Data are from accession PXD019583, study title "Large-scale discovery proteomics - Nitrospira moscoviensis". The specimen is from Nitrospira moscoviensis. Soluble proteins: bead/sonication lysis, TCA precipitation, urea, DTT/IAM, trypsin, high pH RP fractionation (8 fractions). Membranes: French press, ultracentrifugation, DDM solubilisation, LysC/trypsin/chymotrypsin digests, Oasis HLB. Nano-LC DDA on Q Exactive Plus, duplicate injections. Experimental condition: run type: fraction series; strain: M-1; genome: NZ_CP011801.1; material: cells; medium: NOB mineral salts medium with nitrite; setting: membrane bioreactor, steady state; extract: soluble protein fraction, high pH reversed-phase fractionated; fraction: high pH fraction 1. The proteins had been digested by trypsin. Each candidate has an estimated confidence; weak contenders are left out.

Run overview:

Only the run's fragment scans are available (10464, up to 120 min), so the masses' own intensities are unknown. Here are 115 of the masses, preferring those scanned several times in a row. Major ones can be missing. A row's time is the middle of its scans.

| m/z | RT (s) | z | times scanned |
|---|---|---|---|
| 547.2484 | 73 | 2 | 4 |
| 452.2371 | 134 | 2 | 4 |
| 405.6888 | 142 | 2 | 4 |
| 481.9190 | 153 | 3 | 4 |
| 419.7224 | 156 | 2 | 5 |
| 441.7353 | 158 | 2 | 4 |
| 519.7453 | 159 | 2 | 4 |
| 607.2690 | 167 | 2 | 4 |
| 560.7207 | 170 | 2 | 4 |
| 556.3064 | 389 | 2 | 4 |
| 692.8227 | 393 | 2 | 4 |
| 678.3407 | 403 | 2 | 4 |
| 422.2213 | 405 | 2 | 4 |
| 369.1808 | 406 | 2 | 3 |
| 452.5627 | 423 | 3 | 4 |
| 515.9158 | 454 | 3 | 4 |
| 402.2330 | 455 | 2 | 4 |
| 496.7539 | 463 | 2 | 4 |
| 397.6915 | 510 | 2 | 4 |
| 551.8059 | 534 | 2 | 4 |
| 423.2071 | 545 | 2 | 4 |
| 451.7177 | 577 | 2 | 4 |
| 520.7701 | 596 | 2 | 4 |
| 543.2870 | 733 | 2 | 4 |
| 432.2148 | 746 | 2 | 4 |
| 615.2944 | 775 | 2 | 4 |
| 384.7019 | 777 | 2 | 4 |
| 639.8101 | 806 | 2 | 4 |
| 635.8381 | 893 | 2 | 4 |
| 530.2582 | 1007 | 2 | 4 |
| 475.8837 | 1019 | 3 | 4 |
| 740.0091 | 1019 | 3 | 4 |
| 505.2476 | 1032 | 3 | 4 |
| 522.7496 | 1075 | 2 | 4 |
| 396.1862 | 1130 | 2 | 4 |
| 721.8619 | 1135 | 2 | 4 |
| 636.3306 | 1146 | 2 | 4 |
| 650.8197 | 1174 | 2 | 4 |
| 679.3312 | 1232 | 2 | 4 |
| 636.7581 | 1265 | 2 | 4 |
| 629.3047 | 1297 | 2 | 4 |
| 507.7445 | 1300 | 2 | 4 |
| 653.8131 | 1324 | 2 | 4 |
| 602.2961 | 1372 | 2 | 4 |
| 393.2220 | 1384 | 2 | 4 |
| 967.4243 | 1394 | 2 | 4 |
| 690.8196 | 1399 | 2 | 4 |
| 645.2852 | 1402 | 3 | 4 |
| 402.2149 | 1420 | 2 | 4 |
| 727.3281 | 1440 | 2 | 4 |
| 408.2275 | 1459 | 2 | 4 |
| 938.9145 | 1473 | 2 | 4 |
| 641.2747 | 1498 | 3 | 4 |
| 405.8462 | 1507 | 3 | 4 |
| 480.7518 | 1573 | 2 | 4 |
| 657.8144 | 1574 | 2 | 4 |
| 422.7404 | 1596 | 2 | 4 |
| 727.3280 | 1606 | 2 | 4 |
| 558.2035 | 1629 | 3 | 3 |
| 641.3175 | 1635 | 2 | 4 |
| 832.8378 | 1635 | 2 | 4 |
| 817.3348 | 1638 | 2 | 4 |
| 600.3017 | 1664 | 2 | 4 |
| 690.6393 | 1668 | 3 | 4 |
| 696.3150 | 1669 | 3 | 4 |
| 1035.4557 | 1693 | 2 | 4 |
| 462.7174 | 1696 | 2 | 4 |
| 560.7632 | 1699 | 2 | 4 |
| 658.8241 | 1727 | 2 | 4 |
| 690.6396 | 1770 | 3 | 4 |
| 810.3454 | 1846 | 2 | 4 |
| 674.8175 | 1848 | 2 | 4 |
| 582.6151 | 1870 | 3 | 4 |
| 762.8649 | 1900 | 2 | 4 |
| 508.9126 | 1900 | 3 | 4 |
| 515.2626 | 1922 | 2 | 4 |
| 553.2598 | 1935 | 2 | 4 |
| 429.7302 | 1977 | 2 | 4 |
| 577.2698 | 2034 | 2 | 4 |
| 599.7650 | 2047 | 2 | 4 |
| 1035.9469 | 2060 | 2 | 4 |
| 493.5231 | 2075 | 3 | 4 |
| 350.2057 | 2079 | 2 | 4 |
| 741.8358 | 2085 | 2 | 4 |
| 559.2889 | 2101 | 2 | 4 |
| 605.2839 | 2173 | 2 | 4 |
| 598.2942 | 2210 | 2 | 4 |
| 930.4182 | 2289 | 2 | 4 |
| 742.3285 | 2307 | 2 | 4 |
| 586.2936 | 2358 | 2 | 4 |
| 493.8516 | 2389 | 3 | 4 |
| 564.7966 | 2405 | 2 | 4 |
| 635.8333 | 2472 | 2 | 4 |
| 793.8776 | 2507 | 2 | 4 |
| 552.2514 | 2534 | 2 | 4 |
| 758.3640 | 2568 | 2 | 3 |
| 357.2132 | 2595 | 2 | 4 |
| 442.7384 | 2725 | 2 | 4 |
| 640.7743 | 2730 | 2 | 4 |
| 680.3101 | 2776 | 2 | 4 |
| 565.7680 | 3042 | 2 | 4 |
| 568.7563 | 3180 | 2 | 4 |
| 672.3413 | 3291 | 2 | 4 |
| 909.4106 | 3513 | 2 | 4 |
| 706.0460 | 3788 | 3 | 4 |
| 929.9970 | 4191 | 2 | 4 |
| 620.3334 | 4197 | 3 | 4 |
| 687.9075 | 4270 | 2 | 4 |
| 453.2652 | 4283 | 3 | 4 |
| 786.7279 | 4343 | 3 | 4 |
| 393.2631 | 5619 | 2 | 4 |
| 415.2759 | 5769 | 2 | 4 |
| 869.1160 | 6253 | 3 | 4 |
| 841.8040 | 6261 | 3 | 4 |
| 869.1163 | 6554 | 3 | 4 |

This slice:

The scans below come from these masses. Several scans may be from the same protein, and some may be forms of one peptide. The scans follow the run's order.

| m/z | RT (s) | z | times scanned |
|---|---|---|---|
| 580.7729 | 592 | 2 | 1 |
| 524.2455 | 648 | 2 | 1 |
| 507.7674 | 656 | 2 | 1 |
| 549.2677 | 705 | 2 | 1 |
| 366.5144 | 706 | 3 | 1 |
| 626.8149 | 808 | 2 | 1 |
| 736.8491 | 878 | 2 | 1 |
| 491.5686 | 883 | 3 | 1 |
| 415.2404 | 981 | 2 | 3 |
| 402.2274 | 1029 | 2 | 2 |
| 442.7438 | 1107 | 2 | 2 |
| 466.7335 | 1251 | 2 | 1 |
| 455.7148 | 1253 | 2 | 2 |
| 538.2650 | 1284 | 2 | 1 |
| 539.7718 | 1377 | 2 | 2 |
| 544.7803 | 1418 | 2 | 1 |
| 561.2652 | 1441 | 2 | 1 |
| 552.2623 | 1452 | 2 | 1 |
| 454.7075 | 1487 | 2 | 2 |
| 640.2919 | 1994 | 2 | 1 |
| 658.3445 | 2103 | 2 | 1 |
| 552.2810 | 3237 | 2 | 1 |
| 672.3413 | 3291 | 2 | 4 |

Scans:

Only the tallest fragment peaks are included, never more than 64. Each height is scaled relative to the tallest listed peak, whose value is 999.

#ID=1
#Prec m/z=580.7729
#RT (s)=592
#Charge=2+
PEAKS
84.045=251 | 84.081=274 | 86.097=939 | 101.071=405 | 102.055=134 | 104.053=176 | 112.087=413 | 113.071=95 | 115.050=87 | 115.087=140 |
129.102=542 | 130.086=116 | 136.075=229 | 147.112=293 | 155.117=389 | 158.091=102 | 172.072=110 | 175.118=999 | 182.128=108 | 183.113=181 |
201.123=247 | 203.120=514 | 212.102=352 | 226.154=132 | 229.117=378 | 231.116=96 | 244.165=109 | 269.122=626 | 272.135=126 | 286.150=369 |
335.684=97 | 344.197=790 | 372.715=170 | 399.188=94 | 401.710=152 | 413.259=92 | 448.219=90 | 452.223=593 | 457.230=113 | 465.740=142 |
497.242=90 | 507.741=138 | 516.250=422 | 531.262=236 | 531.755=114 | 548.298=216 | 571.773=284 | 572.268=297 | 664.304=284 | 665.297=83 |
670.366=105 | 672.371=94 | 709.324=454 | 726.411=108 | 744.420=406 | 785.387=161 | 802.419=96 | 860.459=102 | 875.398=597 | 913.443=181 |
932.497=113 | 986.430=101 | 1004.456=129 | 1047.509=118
Candidate: ERPNPDYNR
Probability: 99%
Source protein: Pup deamidase/depupylase (dop, A0A0K2GGI6)
Fragment ions: 175.118 y1, 452.223 y3, 664.304 y5, 875.398 y7, 516.250 y8(2+), 286.150 b2, 497.242 b4, 709.324 b6, 986.430 b8, 158.091 y1-17, 272.135 y2-17, 507.741 y8-17(2+), 269.122 b2-17, 102.055 a1, 571.773 precursor-18(2+), 572.268 precursor-17(2+), 84.045 E-18 immonium, 112.087 R-17 immonium, 136.075 Y immonium

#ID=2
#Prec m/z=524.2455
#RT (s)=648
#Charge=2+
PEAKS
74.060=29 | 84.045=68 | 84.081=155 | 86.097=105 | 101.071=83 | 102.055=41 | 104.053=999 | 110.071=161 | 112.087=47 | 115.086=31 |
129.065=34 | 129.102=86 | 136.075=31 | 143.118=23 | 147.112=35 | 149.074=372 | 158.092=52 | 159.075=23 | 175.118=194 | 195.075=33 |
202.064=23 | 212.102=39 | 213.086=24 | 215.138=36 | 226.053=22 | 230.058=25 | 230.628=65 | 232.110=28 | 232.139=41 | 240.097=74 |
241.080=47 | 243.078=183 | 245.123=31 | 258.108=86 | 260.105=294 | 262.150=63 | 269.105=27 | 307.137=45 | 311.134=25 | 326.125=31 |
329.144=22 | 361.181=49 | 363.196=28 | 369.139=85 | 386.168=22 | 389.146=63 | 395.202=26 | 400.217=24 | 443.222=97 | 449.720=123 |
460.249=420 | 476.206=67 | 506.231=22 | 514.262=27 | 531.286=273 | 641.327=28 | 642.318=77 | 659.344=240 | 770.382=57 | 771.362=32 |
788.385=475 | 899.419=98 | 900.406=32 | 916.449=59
Candidate: MQEQAPTSR
Probability: 99%
Source protein: Pup deamidase/depupylase (dop, A0A0K2GGI6)
Fragment ions: 175.118 y1, 262.150 y2, 363.196 y3, 460.249 y4, 230.628 y4(2+), 531.286 y5, 659.344 y6, 788.385 y7, 916.449 y8, 260.105 b2, 389.146 b3, 158.092 y1-17, 245.123 y2-17, 443.222 y4-17, 514.262 y5-17, 641.327 y6-18, 642.318 y6-17, 770.382 y7-18, 771.362 y7-17, 899.419 y8-17, 449.720 y8-18(2+), 243.078 b2-17, 232.110 a2, 240.097 internal QE-18, 258.108 internal QE, 311.134 internal EQA-18, 329.144 internal EQA, 386.168 internal QEQ, 74.060 T immonium, 84.045 E-18 immonium, 101.071 Q immonium, 102.055 E immonium, 104.053 M immonium, 112.087 R-17 immonium

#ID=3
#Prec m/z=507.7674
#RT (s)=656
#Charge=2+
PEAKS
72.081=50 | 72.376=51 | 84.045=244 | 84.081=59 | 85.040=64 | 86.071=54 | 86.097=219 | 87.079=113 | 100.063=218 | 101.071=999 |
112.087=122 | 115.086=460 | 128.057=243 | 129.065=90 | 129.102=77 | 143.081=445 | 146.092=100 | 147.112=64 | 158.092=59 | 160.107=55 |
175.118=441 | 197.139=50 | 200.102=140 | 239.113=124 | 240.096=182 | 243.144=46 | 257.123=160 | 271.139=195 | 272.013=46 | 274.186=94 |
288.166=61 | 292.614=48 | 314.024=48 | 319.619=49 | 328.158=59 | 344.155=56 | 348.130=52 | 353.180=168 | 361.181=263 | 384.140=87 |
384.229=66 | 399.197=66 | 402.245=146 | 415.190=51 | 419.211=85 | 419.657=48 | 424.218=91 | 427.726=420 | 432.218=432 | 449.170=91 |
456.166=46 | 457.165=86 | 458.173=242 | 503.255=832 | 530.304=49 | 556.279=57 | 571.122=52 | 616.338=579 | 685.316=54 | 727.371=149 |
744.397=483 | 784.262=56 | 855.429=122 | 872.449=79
Candidate: AAQQLAAGER
Probability: 99%
Source protein: histidine kinase (NITMOv2_0714, A0A0K2G890)
Fragment ions: 175.118 y1, 361.181 y3, 432.218 y4, 503.255 y5, 616.338 y6, 744.397 y7, 872.449 y8, 143.081 b2, 271.139 b3, 399.197 b4, 158.092 y1-17, 344.155 y3-17, 415.190 y4-17, 727.371 y7-17, 855.429 y8-17, 427.726 y8-18(2+), 115.086 a2, 243.144 a3, 129.065 internal AG, 200.102 internal AQ, 257.123 internal QQ, 328.158 internal AQQ, 84.045 E-18 immonium, 86.097 L/I immonium, 101.071 Q immonium, 112.087 R-17 immonium

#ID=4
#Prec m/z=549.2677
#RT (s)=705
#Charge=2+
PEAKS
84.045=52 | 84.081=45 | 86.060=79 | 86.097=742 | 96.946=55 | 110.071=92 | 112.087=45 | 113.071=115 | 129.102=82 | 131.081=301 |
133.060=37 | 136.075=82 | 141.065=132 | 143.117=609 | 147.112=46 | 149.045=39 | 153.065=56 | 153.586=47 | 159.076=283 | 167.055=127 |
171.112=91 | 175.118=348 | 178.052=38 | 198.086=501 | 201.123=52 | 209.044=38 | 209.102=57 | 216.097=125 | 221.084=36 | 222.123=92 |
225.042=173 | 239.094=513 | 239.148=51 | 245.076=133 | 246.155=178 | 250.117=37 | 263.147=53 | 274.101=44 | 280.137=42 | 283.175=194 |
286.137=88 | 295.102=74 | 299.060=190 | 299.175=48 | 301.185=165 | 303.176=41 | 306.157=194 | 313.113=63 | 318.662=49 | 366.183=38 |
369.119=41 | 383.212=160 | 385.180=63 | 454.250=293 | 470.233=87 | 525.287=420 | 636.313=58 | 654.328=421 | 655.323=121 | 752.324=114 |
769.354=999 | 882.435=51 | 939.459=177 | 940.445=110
Candidate: GTGIDEAAHAR
Probability: 99%
Source protein: Nicotinate-nucleotide--dimethylbenzimidazole phosphoribosyltransferase (cobT, A0A0K2GCC8)
Fragment ions: 175.118 y1, 246.155 y2, 383.212 y3, 454.250 y4, 525.287 y5, 263.147 y5(2+), 654.328 y6, 769.354 y7, 385.180 y7(2+), 882.435 y8, 939.459 y9, 470.233 y9(2+), 159.076 b2, 216.097 b3, 366.183 y3-17, 636.313 y6-18, 318.662 y6-18(2+), 752.324 y7-17, 141.065 b2-18, 198.086 b3-18, 131.081 a2, 143.117 internal GI-28, 171.112 internal GI, 209.102 internal AH, 245.076 internal DE, 280.137 internal AAH, 286.137 internal GID, 84.045 E-18 immonium, 86.097 L/I immonium, 110.071 H immonium, 112.087 R-17 immonium

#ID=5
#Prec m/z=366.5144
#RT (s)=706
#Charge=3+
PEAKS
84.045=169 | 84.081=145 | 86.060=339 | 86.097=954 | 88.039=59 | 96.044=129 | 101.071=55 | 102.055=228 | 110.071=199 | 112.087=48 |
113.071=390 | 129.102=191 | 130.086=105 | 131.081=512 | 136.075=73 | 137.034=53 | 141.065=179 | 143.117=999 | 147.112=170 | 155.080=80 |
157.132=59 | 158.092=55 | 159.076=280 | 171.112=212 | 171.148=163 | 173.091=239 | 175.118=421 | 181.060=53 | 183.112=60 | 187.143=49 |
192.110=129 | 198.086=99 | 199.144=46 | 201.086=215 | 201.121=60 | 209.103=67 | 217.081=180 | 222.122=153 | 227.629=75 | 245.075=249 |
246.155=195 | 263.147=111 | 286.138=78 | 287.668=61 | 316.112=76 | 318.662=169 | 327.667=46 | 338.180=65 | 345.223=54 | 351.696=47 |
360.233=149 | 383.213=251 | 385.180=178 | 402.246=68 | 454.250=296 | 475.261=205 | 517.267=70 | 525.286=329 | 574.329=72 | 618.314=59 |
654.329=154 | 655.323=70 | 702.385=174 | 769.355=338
The same neutral mass as scan 4, at another charge and at about the same time. Shared peaks include that scan's y2, y3, y4, y5, y5(2+), y6, y7 and y7(2+).
Candidate: GTGIDEAAHAR
Probability: 99%
Source protein: Nicotinate-nucleotide--dimethylbenzimidazole phosphoribosyltransferase (cobT, A0A0K2GCC8)
Fragment ions: 175.118 y1, 246.155 y2, 383.213 y3, 192.110 y3(2+), 454.250 y4, 227.629 y4(2+), 525.286 y5, 263.147 y5(2+), 654.329 y6, 327.667 y6(2+), 769.355 y7, 385.180 y7(2+), 159.076 b2, 158.092 y1-17, 318.662 y6-18(2+), 141.065 b2-18, 198.086 b3-18, 131.081 a2, 143.117 internal GI-28, 171.112 internal GI, 173.091 internal EA-28, 201.086 internal EA, 209.103 internal AH, 217.081 internal DE-28, 245.075 internal DE, 286.138 internal GID, 316.112 internal DEA, 84.045 E-18 immonium, 86.097 L/I immonium, 88.039 D immonium, 102.055 E immonium, 110.071 H immonium, 112.087 R-17 immonium

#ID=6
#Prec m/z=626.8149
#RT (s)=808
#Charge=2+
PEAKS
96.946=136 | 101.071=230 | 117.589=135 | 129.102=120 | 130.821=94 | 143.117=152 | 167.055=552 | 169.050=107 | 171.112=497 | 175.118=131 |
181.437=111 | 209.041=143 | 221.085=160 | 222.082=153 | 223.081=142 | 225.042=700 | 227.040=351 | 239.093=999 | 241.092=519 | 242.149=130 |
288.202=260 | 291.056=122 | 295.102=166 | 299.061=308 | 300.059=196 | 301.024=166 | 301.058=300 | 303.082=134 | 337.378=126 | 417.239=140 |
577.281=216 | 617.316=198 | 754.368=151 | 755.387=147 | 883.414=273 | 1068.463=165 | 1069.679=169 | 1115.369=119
Candidate: VAAQEHAEEIR
Probability: 99%
Source protein: tRNA (guanine-N(1)-)-methyltransferase (trmD, A0A0K2GH73)
Fragment ions: 175.118 y1, 288.202 y2, 417.239 y3, 577.281 y10(2+), 171.112 b2, 242.149 b3, 143.117 a2, 101.071 Q immonium

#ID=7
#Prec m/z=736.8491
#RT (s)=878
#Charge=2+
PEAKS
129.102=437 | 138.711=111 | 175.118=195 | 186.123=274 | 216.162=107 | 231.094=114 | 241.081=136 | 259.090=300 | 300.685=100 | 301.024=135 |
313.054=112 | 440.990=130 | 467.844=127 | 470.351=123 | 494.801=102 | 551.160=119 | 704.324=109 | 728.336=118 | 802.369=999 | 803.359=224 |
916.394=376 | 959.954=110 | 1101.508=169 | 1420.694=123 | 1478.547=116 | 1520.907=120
Candidate: EELGKNPNTDAER
Probability: 90%
Source protein: Geranylgeranyl pyrophosphate synthase, chloroplastic (GGPS, A0A0K2G8U0)
Fragment ions: 175.118 y1, 802.369 y7, 916.394 y8, 1101.508 y10, 259.090 b2, 241.081 b2-18, 231.094 a2, 728.336 precursor-17(2+), 186.123 internal GK

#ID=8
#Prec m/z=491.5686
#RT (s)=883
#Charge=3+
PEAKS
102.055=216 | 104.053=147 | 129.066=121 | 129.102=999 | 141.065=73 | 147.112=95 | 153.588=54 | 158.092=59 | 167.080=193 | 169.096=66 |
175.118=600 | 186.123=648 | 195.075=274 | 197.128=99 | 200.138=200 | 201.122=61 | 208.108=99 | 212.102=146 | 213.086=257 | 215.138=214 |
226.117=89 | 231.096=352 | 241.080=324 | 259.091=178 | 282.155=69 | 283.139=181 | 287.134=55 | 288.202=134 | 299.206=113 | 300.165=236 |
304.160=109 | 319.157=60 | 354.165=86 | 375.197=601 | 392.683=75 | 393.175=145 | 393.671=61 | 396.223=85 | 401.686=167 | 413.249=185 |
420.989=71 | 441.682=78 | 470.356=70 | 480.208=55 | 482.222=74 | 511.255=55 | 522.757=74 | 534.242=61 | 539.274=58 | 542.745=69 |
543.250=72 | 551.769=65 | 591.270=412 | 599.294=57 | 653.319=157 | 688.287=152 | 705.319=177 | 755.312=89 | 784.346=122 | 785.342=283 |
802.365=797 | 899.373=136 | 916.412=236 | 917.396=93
Same neutral mass as scan 7, in a different charge state and at about the same time. Shared peaks include scan 7's b2, y1, y7 and y8.
Candidate: EELGKNPNTDAER
Probability: 99%
Source protein: Geranylgeranyl pyrophosphate synthase, chloroplastic (GGPS, A0A0K2G8U0)
Fragment ions: 175.118 y1, 304.160 y2, 375.197 y3, 591.270 y5, 705.319 y6, 802.365 y7, 401.686 y7(2+), 916.412 y8, 522.757 y9(2+), 259.091 b2, 158.092 y1-17, 287.134 y2-17, 688.287 y6-17, 785.342 y7-17, 392.683 y7-18(2+), 393.175 y7-17(2+), 899.373 y8-17, 599.294 y11-17(2+), 241.080 b2-18, 354.165 b3-18, 539.274 b5-18, 653.319 b6-18, 102.055 a1, 231.096 a2, 186.123 internal GK, 212.102 internal NP, 299.206 internal LGK, 300.165 internal GKN, 413.249 internal LGKN

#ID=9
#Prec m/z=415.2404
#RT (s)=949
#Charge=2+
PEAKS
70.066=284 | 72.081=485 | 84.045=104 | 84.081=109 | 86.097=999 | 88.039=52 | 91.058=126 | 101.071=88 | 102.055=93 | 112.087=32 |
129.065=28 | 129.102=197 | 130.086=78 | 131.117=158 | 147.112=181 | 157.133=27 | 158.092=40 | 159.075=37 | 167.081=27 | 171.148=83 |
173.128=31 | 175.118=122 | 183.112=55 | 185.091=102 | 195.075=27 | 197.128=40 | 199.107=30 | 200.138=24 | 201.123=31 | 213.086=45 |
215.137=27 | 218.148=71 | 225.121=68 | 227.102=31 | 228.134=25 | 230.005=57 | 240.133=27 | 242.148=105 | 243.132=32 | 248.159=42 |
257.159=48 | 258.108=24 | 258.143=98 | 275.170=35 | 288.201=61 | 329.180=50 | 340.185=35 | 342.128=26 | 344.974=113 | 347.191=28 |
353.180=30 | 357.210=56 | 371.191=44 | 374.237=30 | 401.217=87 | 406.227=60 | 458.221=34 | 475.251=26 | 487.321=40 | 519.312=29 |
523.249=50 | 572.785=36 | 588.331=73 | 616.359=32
Candidate: LQLQEAK
Probability: 98%
Source protein: Putative Peptidylprolyl isomerase (NITMOv2_4629, A0A0K2GJ80)
Fragment ions: 147.112 y1, 218.148 y2, 347.191 y3, 475.251 y4, 588.331 y5, 242.148 b2, 129.102 y1-18, 130.086 y1-17, 200.138 y2-18, 201.123 y2-17, 329.180 y3-18, 458.221 y4-17, 225.121 b2-17, 353.180 internal LQE-18, 371.191 internal LQE, 84.045 E-18 immonium, 84.081 K-17 immonium, 86.097 L/I immonium, 101.071 Q immonium, 102.055 E immonium

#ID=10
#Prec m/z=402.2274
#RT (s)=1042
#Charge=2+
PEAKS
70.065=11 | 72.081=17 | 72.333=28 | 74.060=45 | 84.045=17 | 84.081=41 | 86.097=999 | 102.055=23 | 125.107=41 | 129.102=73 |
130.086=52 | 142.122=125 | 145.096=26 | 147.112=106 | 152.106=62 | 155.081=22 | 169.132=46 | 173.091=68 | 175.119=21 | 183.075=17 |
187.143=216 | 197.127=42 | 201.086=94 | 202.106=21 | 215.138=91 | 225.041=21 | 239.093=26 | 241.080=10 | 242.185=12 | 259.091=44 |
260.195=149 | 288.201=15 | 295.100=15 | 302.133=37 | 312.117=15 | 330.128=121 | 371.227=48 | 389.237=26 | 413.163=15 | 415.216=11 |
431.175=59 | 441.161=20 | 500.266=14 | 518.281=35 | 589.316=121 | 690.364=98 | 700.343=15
Candidate: LTAEEIK
Probability: 99%
Source protein: Putative Heavy metal efflux system, membrane fusion protein (NITMOv2_2615, A0A0K2GDK0)
Fragment ions: 147.112 y1, 260.195 y2, 389.237 y3, 518.281 y4, 589.316 y5, 690.364 y6, 215.138 b2, 415.216 b4, 129.102 y1-18, 130.086 y1-17, 242.185 y2-18, 371.227 y3-18, 500.266 y4-18, 197.127 b2-18, 187.143 a2, 145.096 internal TA-28, 155.081 internal TA-18, 173.091 internal TA, 183.075 internal AE-18, 201.086 internal AE, 241.080 internal EE-18, 259.091 internal EE, 302.133 internal TAE, 312.117 internal AEE-18, 330.128 internal AEE, 431.175 internal TAEE, 74.060 T immonium, 84.045 E-18 immonium, 84.081 K-17 immonium, 86.097 L/I immonium, 102.055 E immonium

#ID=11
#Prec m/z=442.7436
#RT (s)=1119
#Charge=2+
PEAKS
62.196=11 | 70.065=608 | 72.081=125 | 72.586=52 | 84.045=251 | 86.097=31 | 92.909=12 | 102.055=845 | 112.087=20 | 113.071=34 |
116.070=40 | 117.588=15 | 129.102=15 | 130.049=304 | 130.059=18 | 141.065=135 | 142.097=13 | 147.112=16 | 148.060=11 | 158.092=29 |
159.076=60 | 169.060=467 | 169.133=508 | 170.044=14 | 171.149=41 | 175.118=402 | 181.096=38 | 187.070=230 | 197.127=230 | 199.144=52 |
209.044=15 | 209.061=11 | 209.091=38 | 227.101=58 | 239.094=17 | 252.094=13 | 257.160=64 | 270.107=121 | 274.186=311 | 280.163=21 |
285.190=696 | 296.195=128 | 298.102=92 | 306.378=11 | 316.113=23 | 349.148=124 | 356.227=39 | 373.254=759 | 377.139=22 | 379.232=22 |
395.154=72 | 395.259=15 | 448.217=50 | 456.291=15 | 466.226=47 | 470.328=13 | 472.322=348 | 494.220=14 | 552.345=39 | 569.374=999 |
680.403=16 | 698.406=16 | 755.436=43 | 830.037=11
Candidate: EGEPVVVR
Probability: 99%
Source protein: Putative Heavy metal efflux system, membrane fusion protein (NITMOv2_2615, A0A0K2GDK0)
Fragment ions: 175.118 y1, 274.186 y2, 373.254 y3, 472.322 y4, 569.374 y5, 285.190 y5(2+), 755.436 y7, 187.070 b2, 316.113 b3, 158.092 y1-17, 257.160 y2-17, 356.227 y3-17, 552.345 y5-17, 680.403 y6-18, 169.060 b2-18, 298.102 b3-18, 395.154 b4-18, 494.220 b5-18, 102.055 a1, 159.076 a2, 169.133 internal PV-28, 171.149 internal VV-28, 197.127 internal PV, 199.144 internal VV, 209.091 internal EP-18, 227.101 internal EP, 296.195 internal PVV, 70.065 P immonium, 72.081 V immonium, 84.045 E-18 immonium, 112.087 R-17 immonium

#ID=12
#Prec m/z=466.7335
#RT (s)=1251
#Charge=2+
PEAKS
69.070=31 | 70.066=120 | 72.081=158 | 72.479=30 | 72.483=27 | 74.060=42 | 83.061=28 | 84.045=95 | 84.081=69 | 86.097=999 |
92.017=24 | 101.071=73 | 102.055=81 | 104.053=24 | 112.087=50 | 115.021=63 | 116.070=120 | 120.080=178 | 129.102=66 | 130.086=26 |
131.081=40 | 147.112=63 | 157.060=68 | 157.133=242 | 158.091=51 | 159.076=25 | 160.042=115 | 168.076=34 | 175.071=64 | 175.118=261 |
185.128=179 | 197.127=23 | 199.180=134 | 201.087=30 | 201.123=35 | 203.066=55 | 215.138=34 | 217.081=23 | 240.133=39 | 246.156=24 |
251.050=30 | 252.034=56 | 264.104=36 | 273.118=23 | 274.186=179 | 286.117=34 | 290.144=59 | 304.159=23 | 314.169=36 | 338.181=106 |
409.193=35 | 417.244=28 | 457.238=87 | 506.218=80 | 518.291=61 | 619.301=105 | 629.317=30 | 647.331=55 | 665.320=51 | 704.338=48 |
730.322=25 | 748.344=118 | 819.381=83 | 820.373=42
Candidate: IAELSEDR
Probability: 85%
Source protein: histidine kinase (NITMOv2_0714, A0A0K2G890)
Fragment ions: 175.118 y1, 290.144 y2, 506.218 y4, 619.301 y5, 748.344 y6, 819.381 y7, 185.128 b2, 314.169 b3, 158.091 y1-17, 273.118 y2-17, 157.133 a2, 201.087 internal AE, 201.123 internal LS, 217.081 internal SE, 84.045 E-18 immonium, 86.097 L/I immonium, 102.055 E immonium, 112.087 R-17 immonium

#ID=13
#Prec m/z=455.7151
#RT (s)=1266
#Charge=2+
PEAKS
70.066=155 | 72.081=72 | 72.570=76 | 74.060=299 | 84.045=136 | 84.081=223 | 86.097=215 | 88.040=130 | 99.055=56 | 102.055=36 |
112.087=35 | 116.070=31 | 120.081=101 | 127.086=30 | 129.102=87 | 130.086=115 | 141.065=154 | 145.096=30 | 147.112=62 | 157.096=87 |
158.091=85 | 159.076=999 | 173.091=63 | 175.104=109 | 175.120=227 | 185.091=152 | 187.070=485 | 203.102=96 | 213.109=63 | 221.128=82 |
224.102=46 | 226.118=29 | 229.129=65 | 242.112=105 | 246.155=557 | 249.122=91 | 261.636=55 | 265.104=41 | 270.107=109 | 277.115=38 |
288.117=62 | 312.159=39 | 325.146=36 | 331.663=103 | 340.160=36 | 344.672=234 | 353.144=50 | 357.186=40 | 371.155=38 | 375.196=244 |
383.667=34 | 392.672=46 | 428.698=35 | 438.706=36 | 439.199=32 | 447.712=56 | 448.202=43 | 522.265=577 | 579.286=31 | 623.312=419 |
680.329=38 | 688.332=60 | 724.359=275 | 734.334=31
Candidate: DATTFEAR
Probability: 99%
Source protein: Putative Heavy metal efflux system, membrane fusion protein (NITMOv2_2615, A0A0K2GDK0)
Fragment ions: 175.120 y1, 246.155 y2, 375.196 y3, 522.265 y4, 261.636 y4(2+), 623.312 y5, 312.159 y5(2+), 724.359 y6, 187.070 b2, 288.117 b3, 158.091 y1-17, 229.129 y2-17, 357.186 y3-18, 270.107 b3-18, 371.155 b4-18, 88.040 a1, 159.076 a2, 145.096 internal AT-28, 173.091 internal AT, 185.091 internal TT-18, 203.102 internal TT, 221.128 internal TF-28, 249.122 internal TF, 277.115 internal FE, 74.060 T immonium, 84.045 E-18 immonium, 102.055 E immonium, 112.087 R-17 immonium, 120.081 F immonium

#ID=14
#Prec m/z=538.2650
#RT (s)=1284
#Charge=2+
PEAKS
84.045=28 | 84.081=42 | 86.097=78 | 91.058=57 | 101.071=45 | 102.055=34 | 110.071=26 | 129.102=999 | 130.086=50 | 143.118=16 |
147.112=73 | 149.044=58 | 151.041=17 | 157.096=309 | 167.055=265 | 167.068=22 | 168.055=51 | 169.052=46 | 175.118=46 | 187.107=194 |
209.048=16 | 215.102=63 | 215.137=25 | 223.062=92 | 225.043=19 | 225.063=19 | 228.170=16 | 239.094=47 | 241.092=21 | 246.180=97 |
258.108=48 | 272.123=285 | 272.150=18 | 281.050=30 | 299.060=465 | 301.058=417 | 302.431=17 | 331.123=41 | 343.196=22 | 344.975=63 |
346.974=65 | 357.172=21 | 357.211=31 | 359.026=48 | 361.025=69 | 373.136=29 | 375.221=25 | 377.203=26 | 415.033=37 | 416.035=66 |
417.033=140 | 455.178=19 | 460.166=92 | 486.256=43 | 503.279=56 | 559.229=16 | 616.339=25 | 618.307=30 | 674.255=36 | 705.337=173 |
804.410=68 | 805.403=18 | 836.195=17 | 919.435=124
Candidate: GVDVSDQEVK
Probability: 99%
Source protein: Putative Peptidylprolyl isomerase (NITMOv2_4629, A0A0K2GJ80)
Fragment ions: 147.112 y1, 246.180 y2, 375.221 y3, 503.279 y4, 618.307 y5, 705.337 y6, 804.410 y7, 919.435 y8, 157.096 b2, 272.123 b3, 130.086 y1-17, 228.170 y2-18, 357.211 y3-18, 486.256 y4-17, 129.102 a2, 187.107 internal VS, 215.102 internal VD, 258.108 internal QE, 331.123 internal SDQ, 357.172 internal QEV, 373.136 internal DQE, 460.166 internal SDQE, 84.045 E-18 immonium, 84.081 K-17 immonium, 101.071 Q immonium, 102.055 E immonium

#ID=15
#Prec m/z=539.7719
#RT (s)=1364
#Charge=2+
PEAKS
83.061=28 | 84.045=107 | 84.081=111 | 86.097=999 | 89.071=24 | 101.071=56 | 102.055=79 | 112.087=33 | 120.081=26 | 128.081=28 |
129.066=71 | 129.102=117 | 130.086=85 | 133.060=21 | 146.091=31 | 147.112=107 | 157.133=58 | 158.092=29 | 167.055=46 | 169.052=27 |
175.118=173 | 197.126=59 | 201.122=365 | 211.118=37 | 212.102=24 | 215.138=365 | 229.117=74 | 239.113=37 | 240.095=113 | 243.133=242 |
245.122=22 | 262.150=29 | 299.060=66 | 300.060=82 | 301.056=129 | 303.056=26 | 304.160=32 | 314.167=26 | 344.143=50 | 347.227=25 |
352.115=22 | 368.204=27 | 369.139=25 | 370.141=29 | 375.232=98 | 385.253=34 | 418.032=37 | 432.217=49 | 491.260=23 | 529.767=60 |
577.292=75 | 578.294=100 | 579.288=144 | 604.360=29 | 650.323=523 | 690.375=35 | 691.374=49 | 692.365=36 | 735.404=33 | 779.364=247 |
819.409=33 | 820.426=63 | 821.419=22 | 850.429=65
Candidate: DLDMKETVK
Probability: 95%
Source protein: Pup deamidase/depupylase (dop, A0A0K2GGI6)
Fragment ions: 147.112 y1, 347.227 y3, 604.360 y5, 735.404 y6, 368.204 y6(2+), 850.429 y7, 229.117 b2, 344.143 b3, 129.102 y1-18, 130.086 y1-17, 201.122 a2, 84.045 E-18 immonium, 84.081 K-17 immonium, 86.097 L/I immonium, 102.055 E immonium

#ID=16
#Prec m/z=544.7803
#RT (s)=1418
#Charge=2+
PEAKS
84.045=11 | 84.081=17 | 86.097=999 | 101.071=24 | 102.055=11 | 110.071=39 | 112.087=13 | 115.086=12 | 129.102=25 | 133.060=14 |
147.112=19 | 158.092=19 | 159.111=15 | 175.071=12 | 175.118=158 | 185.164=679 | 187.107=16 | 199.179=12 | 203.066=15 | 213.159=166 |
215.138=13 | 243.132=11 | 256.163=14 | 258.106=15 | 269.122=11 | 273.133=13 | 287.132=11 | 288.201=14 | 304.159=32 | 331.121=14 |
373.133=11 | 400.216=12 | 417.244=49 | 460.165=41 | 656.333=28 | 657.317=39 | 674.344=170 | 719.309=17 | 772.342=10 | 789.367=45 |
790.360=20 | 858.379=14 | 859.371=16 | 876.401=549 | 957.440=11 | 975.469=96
Candidate: IVSDQEIER
Probability: 99%
Source protein: Pup deamidase/depupylase (dop, A0A0K2GGI6)
Fragment ions: 175.118 y1, 304.159 y2, 417.244 y3, 674.344 y5, 789.367 y6, 876.401 y7, 975.469 y8, 213.159 b2, 158.092 y1-17, 287.132 y2-17, 400.216 y3-17, 656.333 y5-18, 657.317 y5-17, 772.342 y6-17, 859.371 y7-17, 185.164 a2, 159.111 internal VS-28, 175.071 internal SD-28, 187.107 internal VS, 203.066 internal SD, 215.138 internal EI-28, 243.132 internal EI, 258.106 internal QE, 331.121 internal SDQ, 373.133 internal DQE, 460.165 internal SDQE, 84.045 E-18 immonium, 86.097 L/I immonium, 101.071 Q immonium, 102.055 E immonium, 112.087 R-17 immonium

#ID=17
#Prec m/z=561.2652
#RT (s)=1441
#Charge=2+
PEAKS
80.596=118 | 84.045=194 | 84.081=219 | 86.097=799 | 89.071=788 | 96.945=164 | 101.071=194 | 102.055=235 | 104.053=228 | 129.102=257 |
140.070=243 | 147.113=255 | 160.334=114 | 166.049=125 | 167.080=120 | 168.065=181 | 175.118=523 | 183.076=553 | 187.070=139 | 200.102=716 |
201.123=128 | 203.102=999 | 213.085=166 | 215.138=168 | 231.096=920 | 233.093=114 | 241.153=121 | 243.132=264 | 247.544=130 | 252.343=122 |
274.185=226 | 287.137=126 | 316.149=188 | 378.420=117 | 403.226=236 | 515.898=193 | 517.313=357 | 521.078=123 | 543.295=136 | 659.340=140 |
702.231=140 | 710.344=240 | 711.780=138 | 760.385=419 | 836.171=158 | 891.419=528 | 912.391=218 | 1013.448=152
Candidate: TEMTQQLDR
Probability: 99%
Source protein: RNA polymerase sigma factor (rpoD, A0A0K2G796)
Fragment ions: 175.118 y1, 403.226 y3, 659.340 y5, 760.385 y6, 891.419 y7, 231.096 b2, 213.085 b2-18, 203.102 a2, 84.045 E-18 immonium, 86.097 L/I immonium, 101.071 Q immonium, 102.055 E immonium, 104.053 M immonium

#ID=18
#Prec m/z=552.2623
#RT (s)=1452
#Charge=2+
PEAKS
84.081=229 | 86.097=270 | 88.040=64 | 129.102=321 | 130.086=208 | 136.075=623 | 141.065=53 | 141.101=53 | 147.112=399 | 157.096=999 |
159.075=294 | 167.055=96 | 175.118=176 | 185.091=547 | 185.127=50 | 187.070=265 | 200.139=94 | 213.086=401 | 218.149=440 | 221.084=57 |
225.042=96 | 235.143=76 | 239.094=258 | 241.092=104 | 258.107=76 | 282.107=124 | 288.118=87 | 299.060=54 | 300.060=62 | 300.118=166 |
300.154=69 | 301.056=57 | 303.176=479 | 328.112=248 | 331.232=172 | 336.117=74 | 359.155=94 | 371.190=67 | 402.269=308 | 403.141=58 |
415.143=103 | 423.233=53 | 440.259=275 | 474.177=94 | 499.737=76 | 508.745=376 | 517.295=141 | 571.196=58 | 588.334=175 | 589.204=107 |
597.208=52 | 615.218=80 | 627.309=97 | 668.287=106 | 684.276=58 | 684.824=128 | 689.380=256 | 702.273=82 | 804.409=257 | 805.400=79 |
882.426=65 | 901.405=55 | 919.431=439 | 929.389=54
Candidate: SPDDTADALAK
Probability: 99%
Source protein: Putative Peptidylprolyl isomerase (NITMOv2_4629, A0A0K2GJ80)
Fragment ions: 147.112 y1, 218.149 y2, 331.232 y3, 402.269 y4, 517.295 y5, 588.334 y6, 689.380 y7, 804.409 y8, 919.431 y9, 508.745 y10(2+), 185.091 b2, 300.118 b3, 415.143 b4, 129.102 y1-18, 130.086 y1-17, 200.139 y2-18, 499.737 y10-18(2+), 282.107 b3-18, 157.096 a2, 159.075 internal AD-28, 185.127 internal AL, 187.070 internal AD, 213.086 internal PD, 258.107 internal ADA, 288.118 internal DTA, 300.154 internal DAL, 328.112 internal PDD, 359.155 internal TADA, 371.190 internal ADAL, 403.141 internal DDTA, 84.081 K-17 immonium, 86.097 L/I immonium, 88.040 D immonium

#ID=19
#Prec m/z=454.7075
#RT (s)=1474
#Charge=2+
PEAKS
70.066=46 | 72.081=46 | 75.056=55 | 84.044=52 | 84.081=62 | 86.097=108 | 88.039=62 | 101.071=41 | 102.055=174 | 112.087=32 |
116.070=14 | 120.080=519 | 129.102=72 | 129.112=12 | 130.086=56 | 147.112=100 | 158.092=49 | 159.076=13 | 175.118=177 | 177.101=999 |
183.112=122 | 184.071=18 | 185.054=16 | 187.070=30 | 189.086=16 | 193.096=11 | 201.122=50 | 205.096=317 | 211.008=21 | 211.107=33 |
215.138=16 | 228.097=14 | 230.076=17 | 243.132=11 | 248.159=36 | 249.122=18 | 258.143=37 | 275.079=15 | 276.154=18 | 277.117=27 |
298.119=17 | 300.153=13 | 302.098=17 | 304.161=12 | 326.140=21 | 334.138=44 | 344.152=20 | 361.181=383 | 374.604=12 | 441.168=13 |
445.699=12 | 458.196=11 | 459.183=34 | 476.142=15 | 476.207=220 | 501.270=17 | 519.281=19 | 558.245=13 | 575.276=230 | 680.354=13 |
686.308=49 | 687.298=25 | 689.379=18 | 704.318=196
Candidate: GFEVDGER
Probability: 99%
Source protein: Pup deamidase/depupylase (dop, A0A0K2GGI6)
Fragment ions: 175.118 y1, 304.161 y2, 361.181 y3, 476.207 y4, 575.276 y5, 704.318 y6, 205.096 b2, 334.138 b3, 158.092 y1-17, 344.152 y3-17, 458.196 y4-18, 459.183 y4-17, 558.245 y5-17, 686.308 y6-18, 687.298 y6-17, 177.101 a2, 445.699 precursor-18(2+), 159.076 internal GE-28, 187.070 internal GE, 249.122 internal FE-28, 277.117 internal FE, 302.098 internal DGE, 72.081 V immonium, 84.044 E-18 immonium, 88.039 D immonium, 102.055 E immonium, 112.087 R-17 immonium, 120.080 F immonium, 129.112 R immonium

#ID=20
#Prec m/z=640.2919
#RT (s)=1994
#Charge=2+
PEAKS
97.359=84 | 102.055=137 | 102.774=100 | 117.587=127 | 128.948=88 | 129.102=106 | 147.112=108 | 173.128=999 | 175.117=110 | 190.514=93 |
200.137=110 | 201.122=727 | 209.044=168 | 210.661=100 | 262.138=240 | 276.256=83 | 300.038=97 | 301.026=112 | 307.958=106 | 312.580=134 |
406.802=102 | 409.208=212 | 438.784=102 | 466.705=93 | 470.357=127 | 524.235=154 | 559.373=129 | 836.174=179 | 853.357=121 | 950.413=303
Candidate: SLEPNQSN(+0.98)FDK
Probability: 90%
Close rivals: SLEPN(+0.98)QSNFDK, 10%
Source protein: Signal peptidase I (lepB, A0A0K2GFH6)
Fragment ions (top candidate): 147.112 y1, 262.138 y2, 409.208 y3, 524.235 y4, 853.357 y7, 950.413 y8, 201.122 b2, 129.102 y1-18, 466.705 y8-18(2+), 173.128 a2, 102.055 E immonium

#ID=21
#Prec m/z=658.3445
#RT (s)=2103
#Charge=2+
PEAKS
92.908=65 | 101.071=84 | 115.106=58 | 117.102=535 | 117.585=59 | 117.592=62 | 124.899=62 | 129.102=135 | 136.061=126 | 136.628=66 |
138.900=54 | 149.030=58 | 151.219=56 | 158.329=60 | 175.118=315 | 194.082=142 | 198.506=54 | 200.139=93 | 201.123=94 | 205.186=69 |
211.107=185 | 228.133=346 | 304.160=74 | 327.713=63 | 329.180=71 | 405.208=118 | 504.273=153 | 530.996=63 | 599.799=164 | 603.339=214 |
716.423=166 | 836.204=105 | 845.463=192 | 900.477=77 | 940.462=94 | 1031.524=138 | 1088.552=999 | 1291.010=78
Candidate: VQGGEEIVVTER
Probability: 99%
Source protein: Antitoxin (NITMOv2_1541, A0A0K2GAH6)
Fragment ions: 175.118 y1, 304.160 y2, 405.208 y3, 504.273 y4, 603.339 y5, 716.423 y6, 845.463 y7, 1031.524 y9, 1088.552 y10, 228.133 b2, 599.799 y11-18(2+), 211.107 b2-17, 200.139 a2, 201.123 internal VT, 101.071 Q immonium

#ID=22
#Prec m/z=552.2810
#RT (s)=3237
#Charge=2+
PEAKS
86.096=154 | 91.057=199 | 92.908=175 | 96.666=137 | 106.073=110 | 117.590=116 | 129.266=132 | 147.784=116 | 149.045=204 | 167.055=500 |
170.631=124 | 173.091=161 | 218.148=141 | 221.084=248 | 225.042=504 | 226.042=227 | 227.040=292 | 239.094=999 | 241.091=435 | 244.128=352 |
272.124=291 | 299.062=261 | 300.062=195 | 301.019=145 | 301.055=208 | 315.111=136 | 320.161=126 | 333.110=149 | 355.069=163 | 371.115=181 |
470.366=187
Candidate: unknown

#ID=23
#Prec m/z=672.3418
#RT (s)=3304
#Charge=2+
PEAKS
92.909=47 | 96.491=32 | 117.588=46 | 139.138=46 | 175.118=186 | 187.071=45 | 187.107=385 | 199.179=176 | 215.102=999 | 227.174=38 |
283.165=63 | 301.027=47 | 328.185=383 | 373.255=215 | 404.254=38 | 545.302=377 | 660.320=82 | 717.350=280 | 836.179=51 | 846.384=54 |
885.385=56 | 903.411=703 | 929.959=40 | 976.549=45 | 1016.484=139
Candidate: DVLIGEGN(+0.98)GDVVR
Probability: 99%
Source protein: Putative Heavy metal efflux system, membrane fusion protein (NITMOv2_2615, A0A0K2GDK0)
Fragment ions: 175.118 y1, 373.255 y3, 545.302 y5, 660.320 y6, 717.350 y7, 846.384 y8, 903.411 y9, 1016.484 y10, 215.102 b2, 328.185 b3, 187.107 a2, 187.071 internal GE, 199.179 internal LI-28, 227.174 internal LI

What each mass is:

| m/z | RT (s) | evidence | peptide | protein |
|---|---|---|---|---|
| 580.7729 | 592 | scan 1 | ERPNPDYNR | dop |
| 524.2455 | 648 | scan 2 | MQEQAPTSR | dop |
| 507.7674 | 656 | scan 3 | AAQQLAAGER | histidine kinase (A0A0K2G890) |
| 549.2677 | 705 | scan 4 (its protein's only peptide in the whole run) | GTGIDEAAHAR | cobT (rests on one peptide) |
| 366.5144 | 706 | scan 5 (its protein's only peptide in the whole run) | GTGIDEAAHAR | cobT (rests on one peptide) |
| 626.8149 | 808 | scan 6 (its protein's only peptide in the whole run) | VAAQEHAEEIR | trmD (rests on one peptide) |
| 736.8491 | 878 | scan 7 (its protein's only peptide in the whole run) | EELGKNPNTDAER | GGPS (rests on one peptide) |
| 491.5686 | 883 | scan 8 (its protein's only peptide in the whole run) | EELGKNPNTDAER | GGPS (rests on one peptide) |
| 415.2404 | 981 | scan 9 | LQLQEAK | Putative Peptidylprolyl isomerase (A0A0K2GJ80) |
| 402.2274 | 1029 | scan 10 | LTAEEIK | Putative Heavy metal efflux system, membrane fusion protein (A0A0K2GDK0) |
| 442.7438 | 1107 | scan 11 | EGEPVVVR | Putative Heavy metal efflux system, membrane fusion protein (A0A0K2GDK0) |
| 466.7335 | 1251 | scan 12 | IAELSEDR | histidine kinase (A0A0K2G890) |
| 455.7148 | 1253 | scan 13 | DATTFEAR | Putative Heavy metal efflux system, membrane fusion protein (A0A0K2GDK0) |
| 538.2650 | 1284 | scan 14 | GVDVSDQEVK | Putative Peptidylprolyl isomerase (A0A0K2GJ80) |
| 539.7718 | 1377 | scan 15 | DLDMKETVK | dop |
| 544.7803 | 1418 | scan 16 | IVSDQEIER | dop |
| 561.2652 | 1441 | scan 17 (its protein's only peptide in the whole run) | TEMTQQLDR | rpoD (rests on one peptide) |
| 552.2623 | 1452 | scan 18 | SPDDTADALAK | Putative Peptidylprolyl isomerase (A0A0K2GJ80) |
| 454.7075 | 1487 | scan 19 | GFEVDGER | dop |
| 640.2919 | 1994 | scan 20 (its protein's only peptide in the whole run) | SLEPNQSN(+0.98)FDK (site uncertain) | lepB (rests on one peptide) |
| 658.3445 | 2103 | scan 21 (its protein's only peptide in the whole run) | VQGGEEIVVTER | Antitoxin (A0A0K2GAH6) (rests on one peptide) |
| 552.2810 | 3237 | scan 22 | unknown | - |
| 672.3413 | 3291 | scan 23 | DVLIGEGN(+0.98)GDVVR | Putative Heavy metal efflux system, membrane fusion protein (A0A0K2GDK0) |

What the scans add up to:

- Scans 1, 2, 15, 16 and 19: 5 peptides of Pup deamidase/depupylase (dop, A0A0K2GGI6). These scans cover residues 2-10, 66-82, 295-303 and 415-423 of its 500 residues.
- Scans 3 and 12: 2 peptides of histidine kinase (NITMOv2_0714, A0A0K2G890). These scans cover residues 209-218 and 248-255 of its 618 residues.
- Scans 9, 14 and 18: 3 peptides of Putative Peptidylprolyl isomerase (NITMOv2_4629, A0A0K2GJ80). These scans cover residues 100-106, 109-118 and 195-205 of its 325 residues.
- Scans 10, 11, 13 and 23: 4 peptides of Putative Heavy metal efflux system, membrane fusion protein (NITMOv2_2615, A0A0K2GDK0). These scans cover residues 90-96, 394-414 and 421-428 of its 442 residues.